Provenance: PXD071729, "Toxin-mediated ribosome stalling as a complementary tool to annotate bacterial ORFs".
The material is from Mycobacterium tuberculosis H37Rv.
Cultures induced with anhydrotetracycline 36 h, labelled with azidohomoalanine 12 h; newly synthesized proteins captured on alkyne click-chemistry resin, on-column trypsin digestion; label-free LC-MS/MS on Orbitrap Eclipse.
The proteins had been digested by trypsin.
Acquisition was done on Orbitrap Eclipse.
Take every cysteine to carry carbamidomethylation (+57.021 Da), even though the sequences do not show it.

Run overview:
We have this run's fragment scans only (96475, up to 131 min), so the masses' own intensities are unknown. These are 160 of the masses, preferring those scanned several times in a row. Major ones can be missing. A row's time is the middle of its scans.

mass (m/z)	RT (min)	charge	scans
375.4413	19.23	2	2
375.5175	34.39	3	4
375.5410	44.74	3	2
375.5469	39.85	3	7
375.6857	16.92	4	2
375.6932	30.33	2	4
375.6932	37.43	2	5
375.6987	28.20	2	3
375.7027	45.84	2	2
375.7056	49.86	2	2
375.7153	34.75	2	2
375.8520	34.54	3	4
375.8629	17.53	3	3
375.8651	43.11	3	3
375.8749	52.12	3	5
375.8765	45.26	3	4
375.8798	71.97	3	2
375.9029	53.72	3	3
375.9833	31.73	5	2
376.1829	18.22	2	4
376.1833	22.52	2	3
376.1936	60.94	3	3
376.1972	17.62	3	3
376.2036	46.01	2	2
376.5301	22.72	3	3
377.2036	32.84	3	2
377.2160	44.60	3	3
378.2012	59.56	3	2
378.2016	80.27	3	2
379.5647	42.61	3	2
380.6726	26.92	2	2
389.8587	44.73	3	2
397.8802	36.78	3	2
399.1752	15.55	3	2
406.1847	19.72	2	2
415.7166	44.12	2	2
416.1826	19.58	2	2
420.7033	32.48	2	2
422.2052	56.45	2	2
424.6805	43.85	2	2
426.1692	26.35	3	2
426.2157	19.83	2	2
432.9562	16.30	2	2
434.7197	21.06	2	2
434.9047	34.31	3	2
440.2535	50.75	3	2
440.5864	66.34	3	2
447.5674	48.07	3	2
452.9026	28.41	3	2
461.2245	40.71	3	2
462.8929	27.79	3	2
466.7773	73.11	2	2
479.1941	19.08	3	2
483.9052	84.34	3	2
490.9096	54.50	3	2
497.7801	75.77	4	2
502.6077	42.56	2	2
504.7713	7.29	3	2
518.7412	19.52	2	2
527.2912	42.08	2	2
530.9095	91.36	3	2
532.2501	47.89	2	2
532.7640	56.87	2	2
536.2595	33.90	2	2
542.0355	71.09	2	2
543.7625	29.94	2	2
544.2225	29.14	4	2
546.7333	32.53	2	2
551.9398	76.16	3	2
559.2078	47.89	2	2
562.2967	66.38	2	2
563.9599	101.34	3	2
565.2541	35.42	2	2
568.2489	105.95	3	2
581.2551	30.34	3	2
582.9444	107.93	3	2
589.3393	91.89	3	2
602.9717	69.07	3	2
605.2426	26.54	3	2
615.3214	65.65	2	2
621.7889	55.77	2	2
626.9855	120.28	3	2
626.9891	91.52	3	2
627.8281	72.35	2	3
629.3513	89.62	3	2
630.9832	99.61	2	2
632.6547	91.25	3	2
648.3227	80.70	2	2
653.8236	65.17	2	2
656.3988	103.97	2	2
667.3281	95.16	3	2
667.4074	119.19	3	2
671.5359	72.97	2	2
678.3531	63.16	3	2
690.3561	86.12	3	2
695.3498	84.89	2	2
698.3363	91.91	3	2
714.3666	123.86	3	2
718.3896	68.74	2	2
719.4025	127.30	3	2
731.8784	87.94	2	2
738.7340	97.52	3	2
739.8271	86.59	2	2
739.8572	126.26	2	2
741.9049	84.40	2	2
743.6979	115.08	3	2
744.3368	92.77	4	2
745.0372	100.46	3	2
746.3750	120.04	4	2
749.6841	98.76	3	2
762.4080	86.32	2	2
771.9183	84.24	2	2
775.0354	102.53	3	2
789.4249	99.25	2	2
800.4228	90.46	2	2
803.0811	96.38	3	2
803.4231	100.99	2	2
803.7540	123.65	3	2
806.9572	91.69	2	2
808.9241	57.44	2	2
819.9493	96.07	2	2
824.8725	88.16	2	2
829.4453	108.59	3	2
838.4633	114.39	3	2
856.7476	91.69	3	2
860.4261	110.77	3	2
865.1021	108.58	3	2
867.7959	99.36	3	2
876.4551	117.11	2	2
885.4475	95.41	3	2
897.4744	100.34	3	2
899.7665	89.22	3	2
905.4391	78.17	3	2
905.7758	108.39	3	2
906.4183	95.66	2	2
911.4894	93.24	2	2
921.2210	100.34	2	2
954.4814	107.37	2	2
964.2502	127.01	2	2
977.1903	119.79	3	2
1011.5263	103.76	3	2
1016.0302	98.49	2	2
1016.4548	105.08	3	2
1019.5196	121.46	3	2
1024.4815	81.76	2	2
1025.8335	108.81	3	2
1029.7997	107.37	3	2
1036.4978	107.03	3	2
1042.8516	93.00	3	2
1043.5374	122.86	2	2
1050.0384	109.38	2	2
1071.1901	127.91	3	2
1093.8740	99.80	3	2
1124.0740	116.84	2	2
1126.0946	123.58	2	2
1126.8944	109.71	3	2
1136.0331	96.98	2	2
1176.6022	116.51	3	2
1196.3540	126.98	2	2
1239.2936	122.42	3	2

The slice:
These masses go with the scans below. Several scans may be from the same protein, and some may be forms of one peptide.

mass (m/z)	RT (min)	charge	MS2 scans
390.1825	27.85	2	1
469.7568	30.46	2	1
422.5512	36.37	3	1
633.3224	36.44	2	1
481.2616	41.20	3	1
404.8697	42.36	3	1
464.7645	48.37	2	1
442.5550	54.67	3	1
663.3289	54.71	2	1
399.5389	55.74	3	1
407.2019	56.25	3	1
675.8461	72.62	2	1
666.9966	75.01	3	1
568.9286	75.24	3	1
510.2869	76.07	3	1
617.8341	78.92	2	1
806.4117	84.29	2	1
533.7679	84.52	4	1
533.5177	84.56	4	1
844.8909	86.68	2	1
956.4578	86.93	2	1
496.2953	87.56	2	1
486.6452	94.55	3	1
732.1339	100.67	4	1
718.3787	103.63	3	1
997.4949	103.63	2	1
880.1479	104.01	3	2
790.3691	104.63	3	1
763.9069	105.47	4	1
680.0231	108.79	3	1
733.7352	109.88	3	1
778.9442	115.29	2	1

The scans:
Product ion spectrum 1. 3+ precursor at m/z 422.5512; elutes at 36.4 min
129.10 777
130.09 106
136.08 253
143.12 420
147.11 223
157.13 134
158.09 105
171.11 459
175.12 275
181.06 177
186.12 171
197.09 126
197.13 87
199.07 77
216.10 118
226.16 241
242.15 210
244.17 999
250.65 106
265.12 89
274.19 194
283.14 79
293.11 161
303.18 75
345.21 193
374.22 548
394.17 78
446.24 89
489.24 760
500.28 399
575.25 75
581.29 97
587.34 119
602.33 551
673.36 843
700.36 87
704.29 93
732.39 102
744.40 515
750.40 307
Plausible peptides:
1. SQDGKYELTPK: confident
From: Conserved protein (Rv0854, I6X9Y7)
Assigned peaks: 129.10 (y1-H2O), 130.09 (y1-NH3), 136.08 (immonium Y), 147.11 (y1), 199.07 (b2-NH3), 216.10 (b2), 226.16 (y2-H2O), 244.17 (y2), 345.21 (y3), 581.29 (y10-NH3^2+), 587.34 (y5), 732.39 (y6-H2O), 750.40 (y6)

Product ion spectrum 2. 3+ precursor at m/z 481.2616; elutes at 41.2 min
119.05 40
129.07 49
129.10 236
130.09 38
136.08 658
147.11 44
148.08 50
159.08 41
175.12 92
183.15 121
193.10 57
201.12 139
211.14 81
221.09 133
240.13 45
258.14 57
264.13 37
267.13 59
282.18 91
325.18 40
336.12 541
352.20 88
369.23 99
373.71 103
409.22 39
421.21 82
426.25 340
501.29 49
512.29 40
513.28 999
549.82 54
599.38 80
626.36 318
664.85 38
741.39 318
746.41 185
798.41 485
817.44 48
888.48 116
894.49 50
Plausible peptides:
1. GTGQPLAAPHLHSR: confident
From: Ribonuclease J (rnj, P9WGZ9)
Assigned peaks: 159.08 (b2), 175.12 (y1), 240.13 (int(AAP)), 282.18 (int(PLA)), 325.18 (y5^2+), 373.71 (y6^2+), 409.22 (y7^2+), 501.29 (y9^2+), 512.29 (y4), 513.28 (b11-H2O^2+), 549.82 (y10^2+), 746.41 (y6), 817.44 (y7), 888.48 (y8)
Likely also present: YGDISGPPR (2+), giving 221.09 (b2), 336.12 (b3), 369.23 (y3), 426.25 (y4), 626.36 (y6), 741.39 (y7), 798.41 (y8)

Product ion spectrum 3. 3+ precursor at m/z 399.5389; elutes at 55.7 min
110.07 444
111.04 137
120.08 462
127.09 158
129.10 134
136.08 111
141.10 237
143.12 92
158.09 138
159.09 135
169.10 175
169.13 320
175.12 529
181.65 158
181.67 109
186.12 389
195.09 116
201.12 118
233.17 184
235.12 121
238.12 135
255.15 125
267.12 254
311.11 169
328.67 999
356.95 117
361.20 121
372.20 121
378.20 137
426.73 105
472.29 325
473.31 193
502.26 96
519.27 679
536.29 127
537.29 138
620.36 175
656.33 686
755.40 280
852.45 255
Plausible peptides:
1. NVMPVHGTWR: confident
From: Ribonuclease J (rnj, P9WGZ9)
Assigned peaks: 110.07 (immonium H), 158.09 (y1-NH3), 159.09 (immonium W), 175.12 (y1), 186.12 (a2), 195.09 (int(HG)), 328.67 (y5^2+), 361.20 (y2), 378.20 (y6^2+), 426.73 (y7^2+), 519.27 (y4), 656.33 (y5), 755.40 (y6), 852.45 (y7)

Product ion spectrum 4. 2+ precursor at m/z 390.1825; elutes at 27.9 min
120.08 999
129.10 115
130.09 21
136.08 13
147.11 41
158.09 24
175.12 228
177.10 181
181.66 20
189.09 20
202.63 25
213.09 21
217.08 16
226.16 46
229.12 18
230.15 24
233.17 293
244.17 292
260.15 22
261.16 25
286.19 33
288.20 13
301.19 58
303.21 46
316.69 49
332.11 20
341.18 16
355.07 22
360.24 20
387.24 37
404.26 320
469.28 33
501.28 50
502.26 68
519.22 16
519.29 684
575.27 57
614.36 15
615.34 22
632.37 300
Plausible peptides:
1. GFSEDPK: probable
From: Ribonuclease J (rnj, P9WGZ9)
Assigned peaks: 120.08 (immonium F), 129.10 (y1-H2O), 130.09 (y1-NH3), 147.11 (y1), 177.10 (a2), 226.16 (y2-H2O), 244.17 (y2), 332.11 (int(SED)), 341.18 (y3-H2O), 575.27 (y5)

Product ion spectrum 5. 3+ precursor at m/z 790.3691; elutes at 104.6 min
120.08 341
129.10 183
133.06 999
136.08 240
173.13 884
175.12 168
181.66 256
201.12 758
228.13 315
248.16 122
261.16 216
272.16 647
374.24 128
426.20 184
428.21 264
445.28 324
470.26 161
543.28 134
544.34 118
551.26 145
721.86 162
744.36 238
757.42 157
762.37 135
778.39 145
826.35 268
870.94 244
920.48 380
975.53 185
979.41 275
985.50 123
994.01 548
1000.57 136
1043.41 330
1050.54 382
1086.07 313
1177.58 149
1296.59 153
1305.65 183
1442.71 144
Plausible peptides:
1. LNLEPGM(+15.99)TLLDIGCGW(+31.99)GSTMR: unlikely
From: Cyclopropane mycolic acid synthase 2 (cmaA2, P9WPB5), if the peptide is right
Assigned peaks: 175.12 (y1), 228.13 (b2), 470.26 (b4), 551.26 (y5), 826.35 (y7), 985.50 (b9), 1043.41 (y9)

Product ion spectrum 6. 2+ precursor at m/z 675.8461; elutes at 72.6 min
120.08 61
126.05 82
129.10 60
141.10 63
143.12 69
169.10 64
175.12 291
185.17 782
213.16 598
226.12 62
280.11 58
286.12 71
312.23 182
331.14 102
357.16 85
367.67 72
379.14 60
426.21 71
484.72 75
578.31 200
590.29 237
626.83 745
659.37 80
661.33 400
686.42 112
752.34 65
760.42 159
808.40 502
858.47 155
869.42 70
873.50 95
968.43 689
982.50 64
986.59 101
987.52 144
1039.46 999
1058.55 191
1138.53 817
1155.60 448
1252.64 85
Plausible peptides:
1. VIVACFASNVDR: confident
From: Ribonuclease J (rnj, P9WGZ9)
Assigned peaks: 120.08 (immonium F), 175.12 (y1), 185.17 (a2), 213.16 (b2), 312.23 (b3), 331.14 (int(VAC)), 379.14 (int(ACF)), 484.72 (y8^2+), 590.29 (y5), 661.33 (y6), 808.40 (y7), 968.43 (y8), 1039.46 (y9), 1138.53 (y10)
Likely also present: VAPGMAPQSTVLLTTADKPK (3+), giving 659.37 (y6), 760.42 (y7), 873.50 (y8), 986.59 (y9)

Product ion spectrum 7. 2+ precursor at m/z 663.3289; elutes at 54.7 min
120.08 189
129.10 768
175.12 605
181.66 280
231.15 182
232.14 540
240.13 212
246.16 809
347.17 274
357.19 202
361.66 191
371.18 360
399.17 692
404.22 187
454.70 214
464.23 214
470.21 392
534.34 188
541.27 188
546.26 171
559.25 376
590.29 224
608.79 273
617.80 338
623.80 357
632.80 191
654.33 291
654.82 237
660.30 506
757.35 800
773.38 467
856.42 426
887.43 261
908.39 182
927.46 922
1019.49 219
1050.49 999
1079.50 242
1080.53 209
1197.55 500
Plausible peptides:
1. KFYNLTPDDGR: confident
From: Cyclopropane mycolic acid synthase 2 (cmaA2, P9WPB5)
Assigned peaks: 120.08 (immonium F), 175.12 (y1), 232.14 (y2), 347.17 (y3), 559.25 (y5), 654.33 (precursor-H2O^2+), 654.82 (precursor-NH3^2+), 660.30 (y6), 773.38 (y7), 887.43 (y8), 1050.49 (y9), 1197.55 (y10)

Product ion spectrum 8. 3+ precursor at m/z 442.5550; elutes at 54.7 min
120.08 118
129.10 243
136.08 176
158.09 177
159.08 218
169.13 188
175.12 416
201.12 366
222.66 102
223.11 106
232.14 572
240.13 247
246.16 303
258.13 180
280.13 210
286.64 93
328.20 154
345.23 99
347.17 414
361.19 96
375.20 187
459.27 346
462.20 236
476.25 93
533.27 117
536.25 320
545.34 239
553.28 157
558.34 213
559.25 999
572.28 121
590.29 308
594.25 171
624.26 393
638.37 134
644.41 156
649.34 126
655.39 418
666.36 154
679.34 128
The same neutral mass as scan 7, in a different charge state and at about the same time. Recurring here: scan 7's y1, y2, y3 and y5.
Plausible peptides:
1. KFYNLTPDDGR: confident
From: Cyclopropane mycolic acid synthase 2 (cmaA2, P9WPB5)
Assigned peaks: 120.08 (immonium F), 136.08 (immonium Y), 158.09 (y1-NH3), 175.12 (y1), 232.14 (y2), 280.13 (y5^2+), 347.17 (y3), 375.20 (b6-H2O^2+), 462.20 (y4), 536.25 (b4-NH3), 553.28 (b4), 559.25 (y5), 638.37 (a5), 649.34 (b5-NH3), 666.36 (b5)

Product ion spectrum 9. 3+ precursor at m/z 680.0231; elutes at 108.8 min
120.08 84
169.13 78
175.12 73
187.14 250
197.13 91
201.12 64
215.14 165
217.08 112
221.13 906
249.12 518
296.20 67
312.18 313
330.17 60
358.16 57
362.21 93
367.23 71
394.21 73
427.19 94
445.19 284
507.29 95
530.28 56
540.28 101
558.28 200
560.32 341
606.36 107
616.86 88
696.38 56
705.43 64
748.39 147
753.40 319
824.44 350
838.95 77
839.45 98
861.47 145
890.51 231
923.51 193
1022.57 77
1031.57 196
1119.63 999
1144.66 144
Plausible peptides: no peptide assigned
Several fragments fit a peptide of similar m/z: TFISELDIPVVAGGVLDHR (3+), giving 175.12 (y1), 249.12 (b2), 312.18 (y2), 362.21 (b3), 696.38 (y6), 753.40 (y7), 824.44 (y8), 923.51 (y9), 1022.57 (y10), 1119.63 (y11)

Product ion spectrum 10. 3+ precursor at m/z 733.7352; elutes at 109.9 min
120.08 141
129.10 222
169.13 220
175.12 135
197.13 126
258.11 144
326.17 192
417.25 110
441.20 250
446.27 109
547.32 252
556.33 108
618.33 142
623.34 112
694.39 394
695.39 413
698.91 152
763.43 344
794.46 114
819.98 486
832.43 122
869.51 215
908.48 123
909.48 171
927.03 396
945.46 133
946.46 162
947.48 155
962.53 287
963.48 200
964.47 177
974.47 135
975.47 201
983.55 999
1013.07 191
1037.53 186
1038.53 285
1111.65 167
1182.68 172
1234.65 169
Plausible peptides:
1. SSTADVIETLAKPLQLDLER: confident
From: Large ribosomal subunit assembly factor BipA (typA, O06563)
Assigned peaks: 175.12 (y1), 258.11 (b3-H2O), 417.25 (y3), 547.32 (y9-H2O^2+), 556.33 (y9^2+), 698.91 (y12^2+), 763.43 (y13^2+), 819.98 (y14^2+), 869.51 (y15^2+), 927.03 (y16^2+), 983.55 (y8), 1013.07 (y18^2+), 1111.65 (y9), 1182.68 (y10)

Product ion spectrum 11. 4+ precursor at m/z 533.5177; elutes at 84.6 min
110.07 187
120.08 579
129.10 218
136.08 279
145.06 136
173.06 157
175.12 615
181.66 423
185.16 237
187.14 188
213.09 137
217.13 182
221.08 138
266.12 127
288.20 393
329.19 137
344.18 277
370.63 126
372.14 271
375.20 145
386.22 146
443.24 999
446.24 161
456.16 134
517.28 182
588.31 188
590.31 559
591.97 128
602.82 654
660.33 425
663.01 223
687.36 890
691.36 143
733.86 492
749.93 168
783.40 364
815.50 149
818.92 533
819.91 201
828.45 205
Plausible peptides:
1. GSGVGHAVFDGYRPWAGEIR: confident
From: Large ribosomal subunit assembly factor BipA (typA, O06563)
Assigned peaks: 110.07 (immonium H), 120.08 (immonium F), 136.08 (immonium Y), 145.06 (b2), 173.06 (int(DG)), 175.12 (y1), 266.12 (int(GHA)), 288.20 (y2), 591.97 (y15^3+), 602.82 (y10^2+), 660.33 (y11^2+), 663.01 (y18^3+), 733.86 (y12^2+), 783.40 (y13^2+), 818.92 (y14^2+), 828.45 (y7)

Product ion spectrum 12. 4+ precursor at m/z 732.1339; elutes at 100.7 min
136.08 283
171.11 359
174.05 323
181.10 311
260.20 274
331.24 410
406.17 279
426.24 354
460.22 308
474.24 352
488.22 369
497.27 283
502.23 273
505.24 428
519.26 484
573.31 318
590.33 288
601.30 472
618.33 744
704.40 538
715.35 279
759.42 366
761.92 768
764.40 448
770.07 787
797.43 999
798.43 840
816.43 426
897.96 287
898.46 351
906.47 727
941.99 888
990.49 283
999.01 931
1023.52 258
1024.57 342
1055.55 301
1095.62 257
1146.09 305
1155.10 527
Plausible peptides:
1. IGANYVPTLNAW(+31.99)ADALQAHKDEAIALK: probable
From: Cyclopropane mycolic acid synthase 2 (cmaA2, P9WPB5)
Assigned peaks: 136.08 (immonium Y), 171.11 (b2), 260.20 (y2), 331.24 (y3), 406.17 (int(GANY)), 426.24 (int(PTLN)), 474.24 (int(NYVP)), 497.27 (int(PTLNA)), 502.23 (b5-NH3), 519.26 (b5), 590.33 (a6), 601.30 (b6-NH3), 618.33 (b6), 704.40 (y13^2+), 715.35 (int(PTLNAW(+31.99))), 759.42 (y7), 761.92 (y14^2+), 770.07 (y21^3+), 797.43 (y15^2+), 816.43 (b8), 897.96 (y16-NH3^2+), 898.46 (y16-NH3^2+ isotope), 906.47 (y16^2+), 941.99 (y17^2+), 990.49 (y18-NH3^2+), 999.01 (y18^2+), 1024.57 (y9), 1055.55 (y19^2+), 1095.62 (y10), 1146.09 (y21-NH3^2+)

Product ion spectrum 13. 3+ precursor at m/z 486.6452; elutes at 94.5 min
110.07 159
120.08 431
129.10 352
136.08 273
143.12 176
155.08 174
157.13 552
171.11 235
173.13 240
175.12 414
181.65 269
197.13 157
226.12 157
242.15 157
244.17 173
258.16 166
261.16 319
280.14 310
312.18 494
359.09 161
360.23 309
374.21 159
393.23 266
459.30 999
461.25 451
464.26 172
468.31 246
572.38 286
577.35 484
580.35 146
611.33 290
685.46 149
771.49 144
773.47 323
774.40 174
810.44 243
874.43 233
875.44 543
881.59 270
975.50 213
Plausible peptides:
1. ALAAHLPVILVVNK: probable
From: Large ribosomal subunit assembly factor BipA (typA, O06563)
Assigned peaks: 110.07 (immonium H), 129.10 (y1-H2O), 157.13 (a2), 261.16 (y2), 280.14 (int(AAH)), 360.23 (y3), 393.23 (int(LAAH)), 464.26 (b5), 572.38 (y5), 577.35 (b6), 685.46 (y6), 773.47 (b8), 881.59 (y8)
Likely also present: LGAAGLVTYALDHR (3+), giving 171.11 (b2), 175.12 (y1), 242.15 (b3), 312.18 (y2), 611.33 (y5), 774.40 (y6), 875.44 (y7)

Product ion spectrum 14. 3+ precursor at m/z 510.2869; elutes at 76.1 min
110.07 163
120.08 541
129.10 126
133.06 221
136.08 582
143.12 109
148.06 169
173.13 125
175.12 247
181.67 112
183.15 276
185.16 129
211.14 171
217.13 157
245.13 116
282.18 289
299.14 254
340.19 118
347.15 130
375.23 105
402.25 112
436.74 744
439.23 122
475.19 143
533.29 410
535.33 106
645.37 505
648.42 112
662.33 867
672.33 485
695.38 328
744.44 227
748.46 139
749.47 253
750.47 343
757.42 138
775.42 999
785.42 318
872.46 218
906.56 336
Plausible peptides:
1. SRLDAELVGNVSIR: probable
From: Large ribosomal subunit assembly factor BipA (typA, O06563)
Assigned peaks: 175.12 (y1), 375.23 (y3), 645.37 (y6), 672.33 (b6), 744.44 (y7), 757.42 (a7), 785.42 (b7)
Likely also present: FPLEMVQR (2+), giving 245.13 (b2), 402.25 (y3), 533.29 (y4), 662.33 (y5), 775.42 (y6), 872.46 (y7)

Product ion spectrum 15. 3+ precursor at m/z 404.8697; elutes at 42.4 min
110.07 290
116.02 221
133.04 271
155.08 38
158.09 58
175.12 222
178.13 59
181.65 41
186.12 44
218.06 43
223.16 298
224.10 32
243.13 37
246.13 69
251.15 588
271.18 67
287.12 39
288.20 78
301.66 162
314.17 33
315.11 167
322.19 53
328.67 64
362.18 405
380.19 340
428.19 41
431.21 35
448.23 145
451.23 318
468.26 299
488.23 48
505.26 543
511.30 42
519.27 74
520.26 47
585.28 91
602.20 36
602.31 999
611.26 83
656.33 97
Compared with scan 3, the neutral mass is about 15.99 Da heavier. The peaks in common include scan 3's y1, y4, y5 and y5^2+.
Plausible peptides:
1. NVM(+15.99)PVHGTWR: probable
From: Ribonuclease J (rnj, P9WGZ9)
Assigned peaks: 110.07 (immonium H), 158.09 (y1-NH3), 175.12 (y1), 186.12 (a2), 328.67 (y5^2+), 519.27 (y4), 656.33 (y5)
Likely also present: HLEACPGCLR (3+), giving 251.15 (b2), 288.20 (y2), 380.19 (b3), 448.23 (y3), 451.23 (b4), 505.26 (y4), 602.31 (y5), 611.26 (b5)

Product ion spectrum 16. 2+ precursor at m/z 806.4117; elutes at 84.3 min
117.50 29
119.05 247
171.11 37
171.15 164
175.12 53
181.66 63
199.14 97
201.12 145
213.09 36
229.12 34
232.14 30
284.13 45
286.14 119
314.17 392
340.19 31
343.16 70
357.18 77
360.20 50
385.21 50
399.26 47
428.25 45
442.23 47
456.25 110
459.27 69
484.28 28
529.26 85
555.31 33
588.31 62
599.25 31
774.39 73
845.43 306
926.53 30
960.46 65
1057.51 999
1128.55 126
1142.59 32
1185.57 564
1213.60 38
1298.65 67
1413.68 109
Plausible peptides:
1. VVDIGAPDAWEVQGR: confident
From: Large ribosomal subunit assembly factor BipA (typA, O06563)
Assigned peaks: 171.11 (int(IG)), 171.15 (a2), 175.12 (y1), 199.14 (b2), 201.12 (int(DI-CO)), 213.09 (int(PD)), 229.12 (int(DI)), 232.14 (y2), 284.13 (int(APD)), 286.14 (int(DIG)), 314.17 (b3), 357.18 (int(EVQ)), 360.20 (y3), 385.21 (int(VDIG)), 459.27 (y4), 484.28 (b5), 529.26 (y9^2+), 555.31 (b6), 588.31 (y5), 599.25 (int(PDAWE)), 774.39 (y6), 845.43 (y7), 960.46 (y8), 1057.51 (y9), 1128.55 (y10), 1185.57 (y11), 1298.65 (y12), 1413.68 (y13)

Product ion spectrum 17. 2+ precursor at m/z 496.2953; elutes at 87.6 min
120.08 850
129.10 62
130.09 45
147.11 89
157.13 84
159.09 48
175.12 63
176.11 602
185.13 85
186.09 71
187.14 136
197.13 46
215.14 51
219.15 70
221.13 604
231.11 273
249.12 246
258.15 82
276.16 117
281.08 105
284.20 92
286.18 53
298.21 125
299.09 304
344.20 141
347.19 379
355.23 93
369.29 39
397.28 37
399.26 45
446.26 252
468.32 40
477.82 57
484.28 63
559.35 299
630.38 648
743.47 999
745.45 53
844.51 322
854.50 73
Plausible peptides:
1. FTLALVAEK: confident
From: Ribonuclease J (rnj, P9WGZ9)
Assigned peaks: 120.08 (immonium F), 129.10 (y1-H2O), 130.09 (y1-NH3), 147.11 (y1), 157.13 (int(LA-CO)), 185.13 (int(LA)), 187.14 (int(TL-CO)), 197.13 (int(TL-H2O)), 215.14 (int(TL)), 221.13 (a2), 231.11 (b2-H2O), 249.12 (b2), 258.15 (y2-H2O), 276.16 (y2), 284.20 (int(ALV)), 286.18 (int(TLA)), 298.21 (int(LAL)), 344.20 (b3-H2O), 347.19 (y3), 355.23 (int(ALVA)), 397.28 (int(LALV)), 399.26 (int(TLAL)), 446.26 (y4), 559.35 (y5), 630.38 (y6), 743.47 (y7), 844.51 (y8)

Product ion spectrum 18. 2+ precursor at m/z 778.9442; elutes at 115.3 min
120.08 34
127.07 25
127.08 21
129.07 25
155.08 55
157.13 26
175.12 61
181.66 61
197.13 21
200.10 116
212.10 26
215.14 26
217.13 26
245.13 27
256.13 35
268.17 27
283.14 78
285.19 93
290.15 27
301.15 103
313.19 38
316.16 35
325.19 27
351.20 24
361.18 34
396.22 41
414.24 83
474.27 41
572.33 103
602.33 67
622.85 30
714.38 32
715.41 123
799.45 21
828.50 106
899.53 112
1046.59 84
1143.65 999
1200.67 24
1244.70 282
Plausible peptides:
1. AGAITPFALLQLADR: confident
From: Large ribosomal subunit assembly factor BipA (typA, O06563)
Assigned peaks: 120.08 (immonium F), 129.07 (b2), 175.12 (y1), 197.13 (int(IT-H2O)), 200.10 (b3), 215.14 (int(IT)), 217.13 (int(PF-CO)), 245.13 (int(PF)), 285.19 (a4), 290.15 (y2), 313.19 (b4), 316.16 (int(PFA)), 361.18 (y3), 396.22 (b5-H2O), 414.24 (b5), 474.27 (y4), 572.33 (y10^2+), 602.33 (y5), 622.85 (y11^2+), 715.41 (y6), 828.50 (y7), 899.53 (y8), 1046.59 (y9), 1143.65 (y10), 1244.70 (y11)

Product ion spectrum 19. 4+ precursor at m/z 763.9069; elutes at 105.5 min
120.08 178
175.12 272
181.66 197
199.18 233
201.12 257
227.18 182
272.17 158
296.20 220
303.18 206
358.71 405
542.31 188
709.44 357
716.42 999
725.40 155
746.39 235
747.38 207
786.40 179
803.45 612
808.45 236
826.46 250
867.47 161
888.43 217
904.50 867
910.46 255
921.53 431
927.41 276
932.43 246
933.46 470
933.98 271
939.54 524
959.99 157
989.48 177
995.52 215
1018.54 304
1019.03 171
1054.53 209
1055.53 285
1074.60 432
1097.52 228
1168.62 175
Plausible peptides:
1. M(+15.99)LLHTITIPDKEEAQELGLTSPMSLLR: probable
From: Cyclopropane mycolic acid synthase 2 (cmaA2, P9WPB5)
Assigned peaks: 175.12 (y1), 199.18 (int(LL-CO)), 201.12 (int(SL)), 227.18 (int(LL)), 358.71 (y6^2+), 542.31 (int(PMSLL)), 716.42 (y6), 725.40 (b6), 803.45 (y7), 808.45 (b7-H2O), 826.46 (b7), 904.50 (y8), 921.53 (b8-H2O), 939.54 (b8), 1018.54 (b18^2+), 1074.60 (y10)

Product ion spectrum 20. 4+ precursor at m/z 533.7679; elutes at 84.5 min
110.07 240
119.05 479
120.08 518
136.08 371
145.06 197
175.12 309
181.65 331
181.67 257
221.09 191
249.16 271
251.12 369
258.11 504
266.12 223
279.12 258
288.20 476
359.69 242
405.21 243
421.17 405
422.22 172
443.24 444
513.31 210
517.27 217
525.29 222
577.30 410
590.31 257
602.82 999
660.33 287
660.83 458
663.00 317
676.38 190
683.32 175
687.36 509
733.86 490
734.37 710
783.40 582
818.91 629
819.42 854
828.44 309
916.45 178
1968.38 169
Plausible peptides:
1. GSGVGHAVFDGYRPWAGEIR isolated at M+1: probable
From: Large ribosomal subunit assembly factor BipA (typA, O06563)
Assigned peaks: 110.07 (immonium H), 120.08 (immonium F), 136.08 (immonium Y), 145.06 (b2), 175.12 (y1), 258.11 (int(AGE)), 288.20 (y2), 602.82 (y10^2+), 660.33 (y11^2+), 660.83 (y11^2+ isotope), 663.00 (y18^3+), 733.86 (y12^2+), 734.37 (y12^2+ isotope), 783.40 (y13^2+), 818.91 (y14^2+), 819.42 (y14^2+ isotope), 828.44 (y7)

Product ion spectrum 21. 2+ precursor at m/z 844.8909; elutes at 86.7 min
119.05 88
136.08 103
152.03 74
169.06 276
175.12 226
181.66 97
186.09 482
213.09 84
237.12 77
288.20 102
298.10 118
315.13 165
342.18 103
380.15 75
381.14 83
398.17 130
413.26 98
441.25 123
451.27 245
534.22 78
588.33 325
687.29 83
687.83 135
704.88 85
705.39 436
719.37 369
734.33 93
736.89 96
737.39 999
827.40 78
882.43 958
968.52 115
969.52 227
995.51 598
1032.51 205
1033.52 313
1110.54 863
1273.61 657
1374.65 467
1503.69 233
Plausible peptides:
1. GQETYDIYMHYLR: confident
From: Cyclopropane mycolic acid synthase 2 (cmaA2, P9WPB5)
Assigned peaks: 136.08 (immonium Y), 169.06 (b2-NH3), 175.12 (y1), 186.09 (b2), 288.20 (y2), 298.10 (b3-NH3), 315.13 (b3), 380.15 (int(TYD)), 398.17 (b4-H2O), 451.27 (y3), 588.33 (y4), 687.83 (y10^2+), 719.37 (y5), 882.43 (y6), 995.51 (y7), 1110.54 (y8), 1273.61 (y9), 1374.65 (y10), 1503.69 (y11)

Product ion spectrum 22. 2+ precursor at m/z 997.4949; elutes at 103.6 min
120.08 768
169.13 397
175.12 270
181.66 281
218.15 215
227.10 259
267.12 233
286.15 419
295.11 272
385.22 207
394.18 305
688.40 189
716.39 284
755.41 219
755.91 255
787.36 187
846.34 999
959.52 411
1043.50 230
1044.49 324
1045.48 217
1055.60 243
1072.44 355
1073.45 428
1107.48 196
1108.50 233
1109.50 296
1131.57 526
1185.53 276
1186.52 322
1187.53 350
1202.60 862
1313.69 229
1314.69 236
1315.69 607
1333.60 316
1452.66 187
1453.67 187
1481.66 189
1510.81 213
Plausible peptides:
1. M(+15.99)FVDGLIAGDVGDITLGER: probable
From: Ribonuclease J (rnj, P9WGZ9)
Assigned peaks: 120.08 (immonium F), 175.12 (y1), 267.12 (a2), 286.15 (y2-H2O), 295.11 (b2), 394.18 (b3), 688.40 (y6), 959.52 (y9), 1131.57 (y11), 1202.60 (y12), 1315.69 (y13)

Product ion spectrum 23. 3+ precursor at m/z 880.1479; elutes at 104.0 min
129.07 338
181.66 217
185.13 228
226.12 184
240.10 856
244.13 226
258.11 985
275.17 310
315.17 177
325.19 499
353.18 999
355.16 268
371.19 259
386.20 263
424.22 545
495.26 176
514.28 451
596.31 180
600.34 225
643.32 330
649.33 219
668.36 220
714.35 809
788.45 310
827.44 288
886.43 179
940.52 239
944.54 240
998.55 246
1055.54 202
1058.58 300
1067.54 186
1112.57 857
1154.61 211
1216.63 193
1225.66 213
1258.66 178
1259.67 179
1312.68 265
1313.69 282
Plausible peptides:
1. LAASTGVPQESILLAENGVSVDLVAGK: probable
From: Ribonuclease J (rnj, P9WGZ9)
Assigned peaks: 185.13 (b2), 275.17 (y3), 325.19 (b4-H2O), 600.34 (b7), 788.45 (y8), 944.54 (y10), 1058.58 (y11), 1154.61 (b12), 1258.66 (y13), 1259.67 (y13 isotope)

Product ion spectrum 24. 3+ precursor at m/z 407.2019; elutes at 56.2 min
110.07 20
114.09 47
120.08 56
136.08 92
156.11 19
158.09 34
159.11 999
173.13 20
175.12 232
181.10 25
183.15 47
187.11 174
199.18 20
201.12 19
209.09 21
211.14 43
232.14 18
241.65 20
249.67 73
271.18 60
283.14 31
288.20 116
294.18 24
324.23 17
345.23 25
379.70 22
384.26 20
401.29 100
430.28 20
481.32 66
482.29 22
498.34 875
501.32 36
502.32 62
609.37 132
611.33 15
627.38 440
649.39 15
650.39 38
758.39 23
Plausible peptides:
1. NM(+15.99)TVFEHLGR: probable
From: Ribonuclease J (rnj, P9WGZ9)
Assigned peaks: 110.07 (immonium H), 120.08 (immonium F), 158.09 (y1-NH3), 175.12 (y1), 232.14 (y2), 241.65 (y4^2+), 345.23 (y3), 379.70 (y6^2+), 482.29 (y4), 611.33 (y5), 758.39 (y6)

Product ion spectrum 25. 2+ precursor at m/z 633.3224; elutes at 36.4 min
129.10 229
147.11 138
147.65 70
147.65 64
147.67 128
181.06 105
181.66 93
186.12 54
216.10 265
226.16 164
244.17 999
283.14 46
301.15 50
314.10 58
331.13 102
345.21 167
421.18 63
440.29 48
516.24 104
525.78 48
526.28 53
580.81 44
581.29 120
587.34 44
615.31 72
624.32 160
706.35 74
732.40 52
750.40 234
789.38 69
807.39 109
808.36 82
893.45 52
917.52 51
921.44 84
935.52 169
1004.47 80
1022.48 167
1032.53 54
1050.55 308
The same neutral mass as scan 1, at another charge and at about the same time. Shared peaks include scan 1's b2, y1, y2, y3, y5 and y6.
Plausible peptides:
1. SQDGKYELTPK: confident
From: Conserved protein (Rv0854, I6X9Y7)
Assigned peaks: 129.10 (y1-H2O), 147.11 (y1), 186.12 (int(GK)), 216.10 (b2), 226.16 (y2-H2O), 244.17 (y2), 301.15 (int(DGK)), 314.10 (b3-NH3), 331.13 (b3), 345.21 (y3), 440.29 (y4-H2O), 516.24 (b5), 580.81 (y10-H2O^2+), 581.29 (y10-NH3^2+), 587.34 (y5), 624.32 (precursor-H2O^2+), 732.40 (y6-H2O), 750.40 (y6), 917.52 (y8-H2O), 921.44 (b8), 935.52 (y8), 1004.47 (b9-H2O), 1022.48 (b9), 1032.53 (y9-H2O), 1050.55 (y9)

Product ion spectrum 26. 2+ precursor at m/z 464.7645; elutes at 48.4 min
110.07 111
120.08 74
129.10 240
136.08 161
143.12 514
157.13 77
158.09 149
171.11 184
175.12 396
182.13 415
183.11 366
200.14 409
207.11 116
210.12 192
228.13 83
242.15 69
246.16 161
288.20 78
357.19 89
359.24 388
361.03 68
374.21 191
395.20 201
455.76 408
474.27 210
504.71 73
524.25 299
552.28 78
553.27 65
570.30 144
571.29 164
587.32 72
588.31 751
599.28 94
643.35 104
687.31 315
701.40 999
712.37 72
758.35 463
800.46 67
Plausible peptides:
1. QVINDALR: confident
From: Antitoxin VapB33 (vapB33, O50456)
Assigned peaks: 158.09 (y1-NH3), 175.12 (y1), 200.14 (a2), 210.12 (b2-H2O), 228.13 (b2), 288.20 (y2), 359.24 (y3), 455.76 (precursor-H2O^2+), 474.27 (y4), 552.28 (b5-H2O), 553.27 (b5-NH3), 571.29 (y5-NH3), 588.31 (y5), 701.40 (y6), 800.46 (y7)

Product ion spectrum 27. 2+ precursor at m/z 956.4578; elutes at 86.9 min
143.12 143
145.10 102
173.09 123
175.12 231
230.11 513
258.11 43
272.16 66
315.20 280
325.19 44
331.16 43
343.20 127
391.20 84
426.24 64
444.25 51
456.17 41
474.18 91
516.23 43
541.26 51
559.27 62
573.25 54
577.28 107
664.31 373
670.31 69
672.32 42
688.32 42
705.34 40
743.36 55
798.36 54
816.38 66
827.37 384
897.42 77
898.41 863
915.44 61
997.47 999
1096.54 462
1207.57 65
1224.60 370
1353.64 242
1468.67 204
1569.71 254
Plausible peptides:
1. TAGITDEQVVAYSWTDR: confident
From: Conserved protein (Rv0854, I6X9Y7)
Assigned peaks: 145.10 (a2), 173.09 (b2), 175.12 (y1), 230.11 (b3), 258.11 (int(EQ)), 272.16 (int(GIT)), 315.20 (a4), 325.19 (b4-H2O), 343.20 (b4), 391.20 (y3), 426.24 (b5-H2O), 444.25 (b5), 474.18 (int(TDEQ)), 541.26 (b6-H2O), 559.27 (b6), 577.28 (y4), 664.31 (y5), 670.31 (b7-H2O), 688.32 (b7), 798.36 (b8-H2O), 816.38 (b8), 827.37 (y6), 897.42 (b9-H2O), 898.41 (y7), 915.44 (b9), 997.47 (y8), 1096.54 (y9), 1207.57 (y10-NH3), 1224.60 (y10), 1353.64 (y11), 1468.67 (y12), 1569.71 (y13)

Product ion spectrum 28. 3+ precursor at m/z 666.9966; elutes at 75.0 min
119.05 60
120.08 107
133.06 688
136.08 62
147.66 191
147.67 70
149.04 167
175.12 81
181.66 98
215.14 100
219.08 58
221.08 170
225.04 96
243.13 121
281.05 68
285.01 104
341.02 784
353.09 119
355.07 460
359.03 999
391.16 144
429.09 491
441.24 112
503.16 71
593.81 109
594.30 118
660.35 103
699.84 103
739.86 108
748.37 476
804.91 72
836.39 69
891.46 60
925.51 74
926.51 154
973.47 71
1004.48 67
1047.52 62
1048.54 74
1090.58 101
Plausible peptides:
1. FDQLPPDGRPTDLPGMSR: probable
From: Ribonuclease J (rnj, P9WGZ9)
Assigned peaks: 120.08 (immonium F), 175.12 (y1), 391.16 (b3), 593.81 (y11^2+), 660.35 (y6), 699.84 (y13^2+), 739.86 (y14-NH3^2+), 748.37 (y14^2+), 804.91 (y15^2+), 973.47 (y9)

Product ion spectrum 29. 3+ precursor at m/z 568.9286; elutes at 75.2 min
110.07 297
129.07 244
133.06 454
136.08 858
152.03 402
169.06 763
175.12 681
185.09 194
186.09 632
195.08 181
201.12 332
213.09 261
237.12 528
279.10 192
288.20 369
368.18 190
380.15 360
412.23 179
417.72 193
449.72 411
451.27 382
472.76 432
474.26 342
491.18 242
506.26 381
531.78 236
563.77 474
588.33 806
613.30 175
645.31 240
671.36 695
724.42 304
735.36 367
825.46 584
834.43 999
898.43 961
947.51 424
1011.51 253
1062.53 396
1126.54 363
Relative to scan 21, the neutral mass is about 16.00 Da heavier. Recurring here: scan 21's b2, y1, y2, y3 and y4. Moved by the same mass: scan 21's y5 to 735.36, y6 to 898.43, y7 to 1011.51, y8 to 1126.54.
Plausible peptides:
1. GQETYDIYM(+15.99)HYLR: confident
From: Cyclopropane mycolic acid synthase 2 (cmaA2, P9WPB5)
Assigned peaks: 110.07 (immonium H), 136.08 (immonium Y), 169.06 (b2-NH3), 175.12 (y1), 186.09 (b2), 279.10 (int(YD)), 288.20 (y2), 368.18 (y5^2+), 380.15 (int(TYD)), 417.72 (y6-CH4SO^2+), 449.72 (y6^2+), 451.27 (y3), 474.26 (y7-CH4SO^2+), 506.26 (y7^2+), 563.77 (y8^2+), 588.33 (y4), 613.30 (y9-CH4SO^2+), 645.31 (y9^2+), 671.36 (y5-CH4SO), 735.36 (y5), 834.43 (y6-CH4SO), 898.43 (y6), 947.51 (y7-CH4SO), 1011.51 (y7), 1126.54 (y8)

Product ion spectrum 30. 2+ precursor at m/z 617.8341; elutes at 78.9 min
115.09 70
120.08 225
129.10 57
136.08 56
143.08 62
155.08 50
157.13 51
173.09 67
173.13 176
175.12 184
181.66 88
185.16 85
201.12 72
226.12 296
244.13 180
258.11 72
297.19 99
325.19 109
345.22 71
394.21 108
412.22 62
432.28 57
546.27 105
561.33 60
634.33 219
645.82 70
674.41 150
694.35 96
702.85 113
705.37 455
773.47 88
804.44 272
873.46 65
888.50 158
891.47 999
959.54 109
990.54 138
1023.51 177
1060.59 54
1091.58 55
Plausible peptides:
1. SSTADVIETLAK: probable
From: Large ribosomal subunit assembly factor BipA (typA, O06563)
Assigned peaks: 129.10 (y1-H2O), 201.12 (y2-NH3), 258.11 (b3-H2O), 432.28 (y4), 561.33 (y5), 674.41 (y6), 773.47 (y7), 888.50 (y8), 959.54 (y9), 1060.59 (y10)

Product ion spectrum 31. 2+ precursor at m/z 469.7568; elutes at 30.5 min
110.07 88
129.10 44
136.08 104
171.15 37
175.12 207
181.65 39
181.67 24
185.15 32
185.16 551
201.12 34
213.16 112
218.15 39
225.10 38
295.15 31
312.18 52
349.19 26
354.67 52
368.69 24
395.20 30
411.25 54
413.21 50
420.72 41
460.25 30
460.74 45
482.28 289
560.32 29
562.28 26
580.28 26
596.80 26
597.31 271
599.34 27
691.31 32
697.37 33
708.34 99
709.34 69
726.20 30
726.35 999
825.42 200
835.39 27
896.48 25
Plausible peptides:
1. LVEDAVHR: confident
From: Antitoxin VapB33 (vapB33, O50456)
Assigned peaks: 110.07 (immonium H), 175.12 (y1), 185.16 (a2), 213.16 (b2), 295.15 (y2-NH3), 312.18 (y2), 354.67 (y6-H2O^2+), 411.25 (y3), 413.21 (y7^2+), 482.28 (y4), 580.28 (y5-NH3), 597.31 (y5), 708.34 (y6-H2O), 726.35 (y6), 825.42 (y7)

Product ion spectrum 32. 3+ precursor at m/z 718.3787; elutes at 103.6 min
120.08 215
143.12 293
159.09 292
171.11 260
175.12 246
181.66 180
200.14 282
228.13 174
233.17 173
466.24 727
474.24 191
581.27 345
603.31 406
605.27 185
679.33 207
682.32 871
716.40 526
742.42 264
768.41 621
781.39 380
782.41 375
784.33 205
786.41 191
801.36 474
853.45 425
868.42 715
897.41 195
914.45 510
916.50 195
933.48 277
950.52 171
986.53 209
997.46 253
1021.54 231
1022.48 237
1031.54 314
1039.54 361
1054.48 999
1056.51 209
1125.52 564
Plausible peptides:
1. IGANYVPTLNAWADALQAHK: probable
From: Cyclopropane mycolic acid synthase 2 (cmaA2, P9WPB5)
Assigned peaks: 143.12 (a2), 159.09 (immonium W), 171.11 (b2), 466.24 (y4-NH3), 768.41 (y14^2+), 782.41 (y7), 853.45 (y8), 1039.54 (y9)
Likely also present: NLCDLGAGLLAGESVTDGSFR (3+), giving 175.12 (y1), 228.13 (b2), 682.32 (y6), 781.39 (y7), 801.36 (b8), 868.42 (y8), 914.45 (b9), 997.46 (y9), 1054.48 (y10), 1125.52 (y11)

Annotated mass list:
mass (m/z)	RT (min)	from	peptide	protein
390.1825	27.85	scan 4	GFSEDPK	rnj
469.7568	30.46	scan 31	LVEDAVHR	vapB33
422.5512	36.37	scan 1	SQDGKYELTPK	Conserved protein (I6X9Y7)
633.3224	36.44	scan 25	SQDGKYELTPK	Conserved protein (I6X9Y7)
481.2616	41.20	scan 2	GTGQPLAAPHLHSR	rnj
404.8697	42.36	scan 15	NVM(+15.99)PVHGTWR	rnj
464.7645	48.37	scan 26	QVINDALR	vapB33
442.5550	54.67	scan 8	KFYNLTPDDGR	cmaA2
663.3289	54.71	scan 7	KFYNLTPDDGR	cmaA2
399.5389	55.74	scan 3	NVMPVHGTWR	rnj
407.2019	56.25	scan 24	NM(+15.99)TVFEHLGR	rnj
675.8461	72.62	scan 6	VIVACFASNVDR	rnj
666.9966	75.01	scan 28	FDQLPPDGRPTDLPGMSR	rnj
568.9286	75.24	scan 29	GQETYDIYM(+15.99)HYLR	cmaA2
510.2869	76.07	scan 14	SRLDAELVGNVSIR	typA
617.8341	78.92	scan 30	SSTADVIETLAK	typA
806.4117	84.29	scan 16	VVDIGAPDAWEVQGR	typA
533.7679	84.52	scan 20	GSGVGHAVFDGYRPWAGEIR isolated at M+1	typA
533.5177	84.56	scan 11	GSGVGHAVFDGYRPWAGEIR	typA
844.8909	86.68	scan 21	GQETYDIYMHYLR	cmaA2
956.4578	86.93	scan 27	TAGITDEQVVAYSWTDR	Conserved protein (I6X9Y7)
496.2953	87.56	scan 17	FTLALVAEK	rnj
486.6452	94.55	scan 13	ALAAHLPVILVVNK	typA
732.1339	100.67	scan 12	IGANYVPTLNAW(+31.99)ADALQAHKDEAIALK	cmaA2
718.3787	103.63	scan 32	IGANYVPTLNAWADALQAHK	cmaA2
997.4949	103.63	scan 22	M(+15.99)FVDGLIAGDVGDITLGER	rnj
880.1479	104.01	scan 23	LAASTGVPQESILLAENGVSVDLVAGK	rnj
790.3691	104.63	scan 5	LNLEPGM(+15.99)TLLDIGCGW(+31.99)GSTMR (only a guess)	cmaA2, if the peptide is right
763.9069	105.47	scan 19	M(+15.99)LLHTITIPDKEEAQELGLTSPMSLLR	cmaA2
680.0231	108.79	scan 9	unknown	-
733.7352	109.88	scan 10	SSTADVIETLAKPLQLDLER	typA
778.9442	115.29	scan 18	AGAITPFALLQLADR	typA

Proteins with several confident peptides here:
- Scans 1, 25 and 27: 2 peptides of Conserved protein (Rv0854, I6X9Y7). These scans cover residues 58-74 and 88-98 of its 147 residues.
- Scans 2, 3, 4, 6, 15, 17, 22, 23, 24 and 28: 9 peptides of Ribonuclease J (rnj, P9WGZ9). These scans cover residues 30-39, 107-115, 173-190, 233-244, 392-401, 409-435, 447-465 and 482-502 of its 558 residues.
- Scans 7, 8, 12, 19, 21, 29 and 32: 5 peptides of Cyclopropane mycolic acid synthase 2 (cmaA2, P9WPB5). These scans cover residues 168-205 and 243-282 of its 302 residues. Scan 5 may belong here too.
- Scans 10, 11, 13, 14, 16, 18, 20 and 30: 7 peptides of Large ribosomal subunit assembly factor BipA (typA, O06563). These scans cover residues 119-132, 354-382, 482-501, 513-527 and 568-587 of its 628 residues.
- Scans 26 and 31: 2 peptides of Antitoxin VapB33 (vapB33, O50456). These scans cover residues 14-21 and 28-35 of its 86 residues.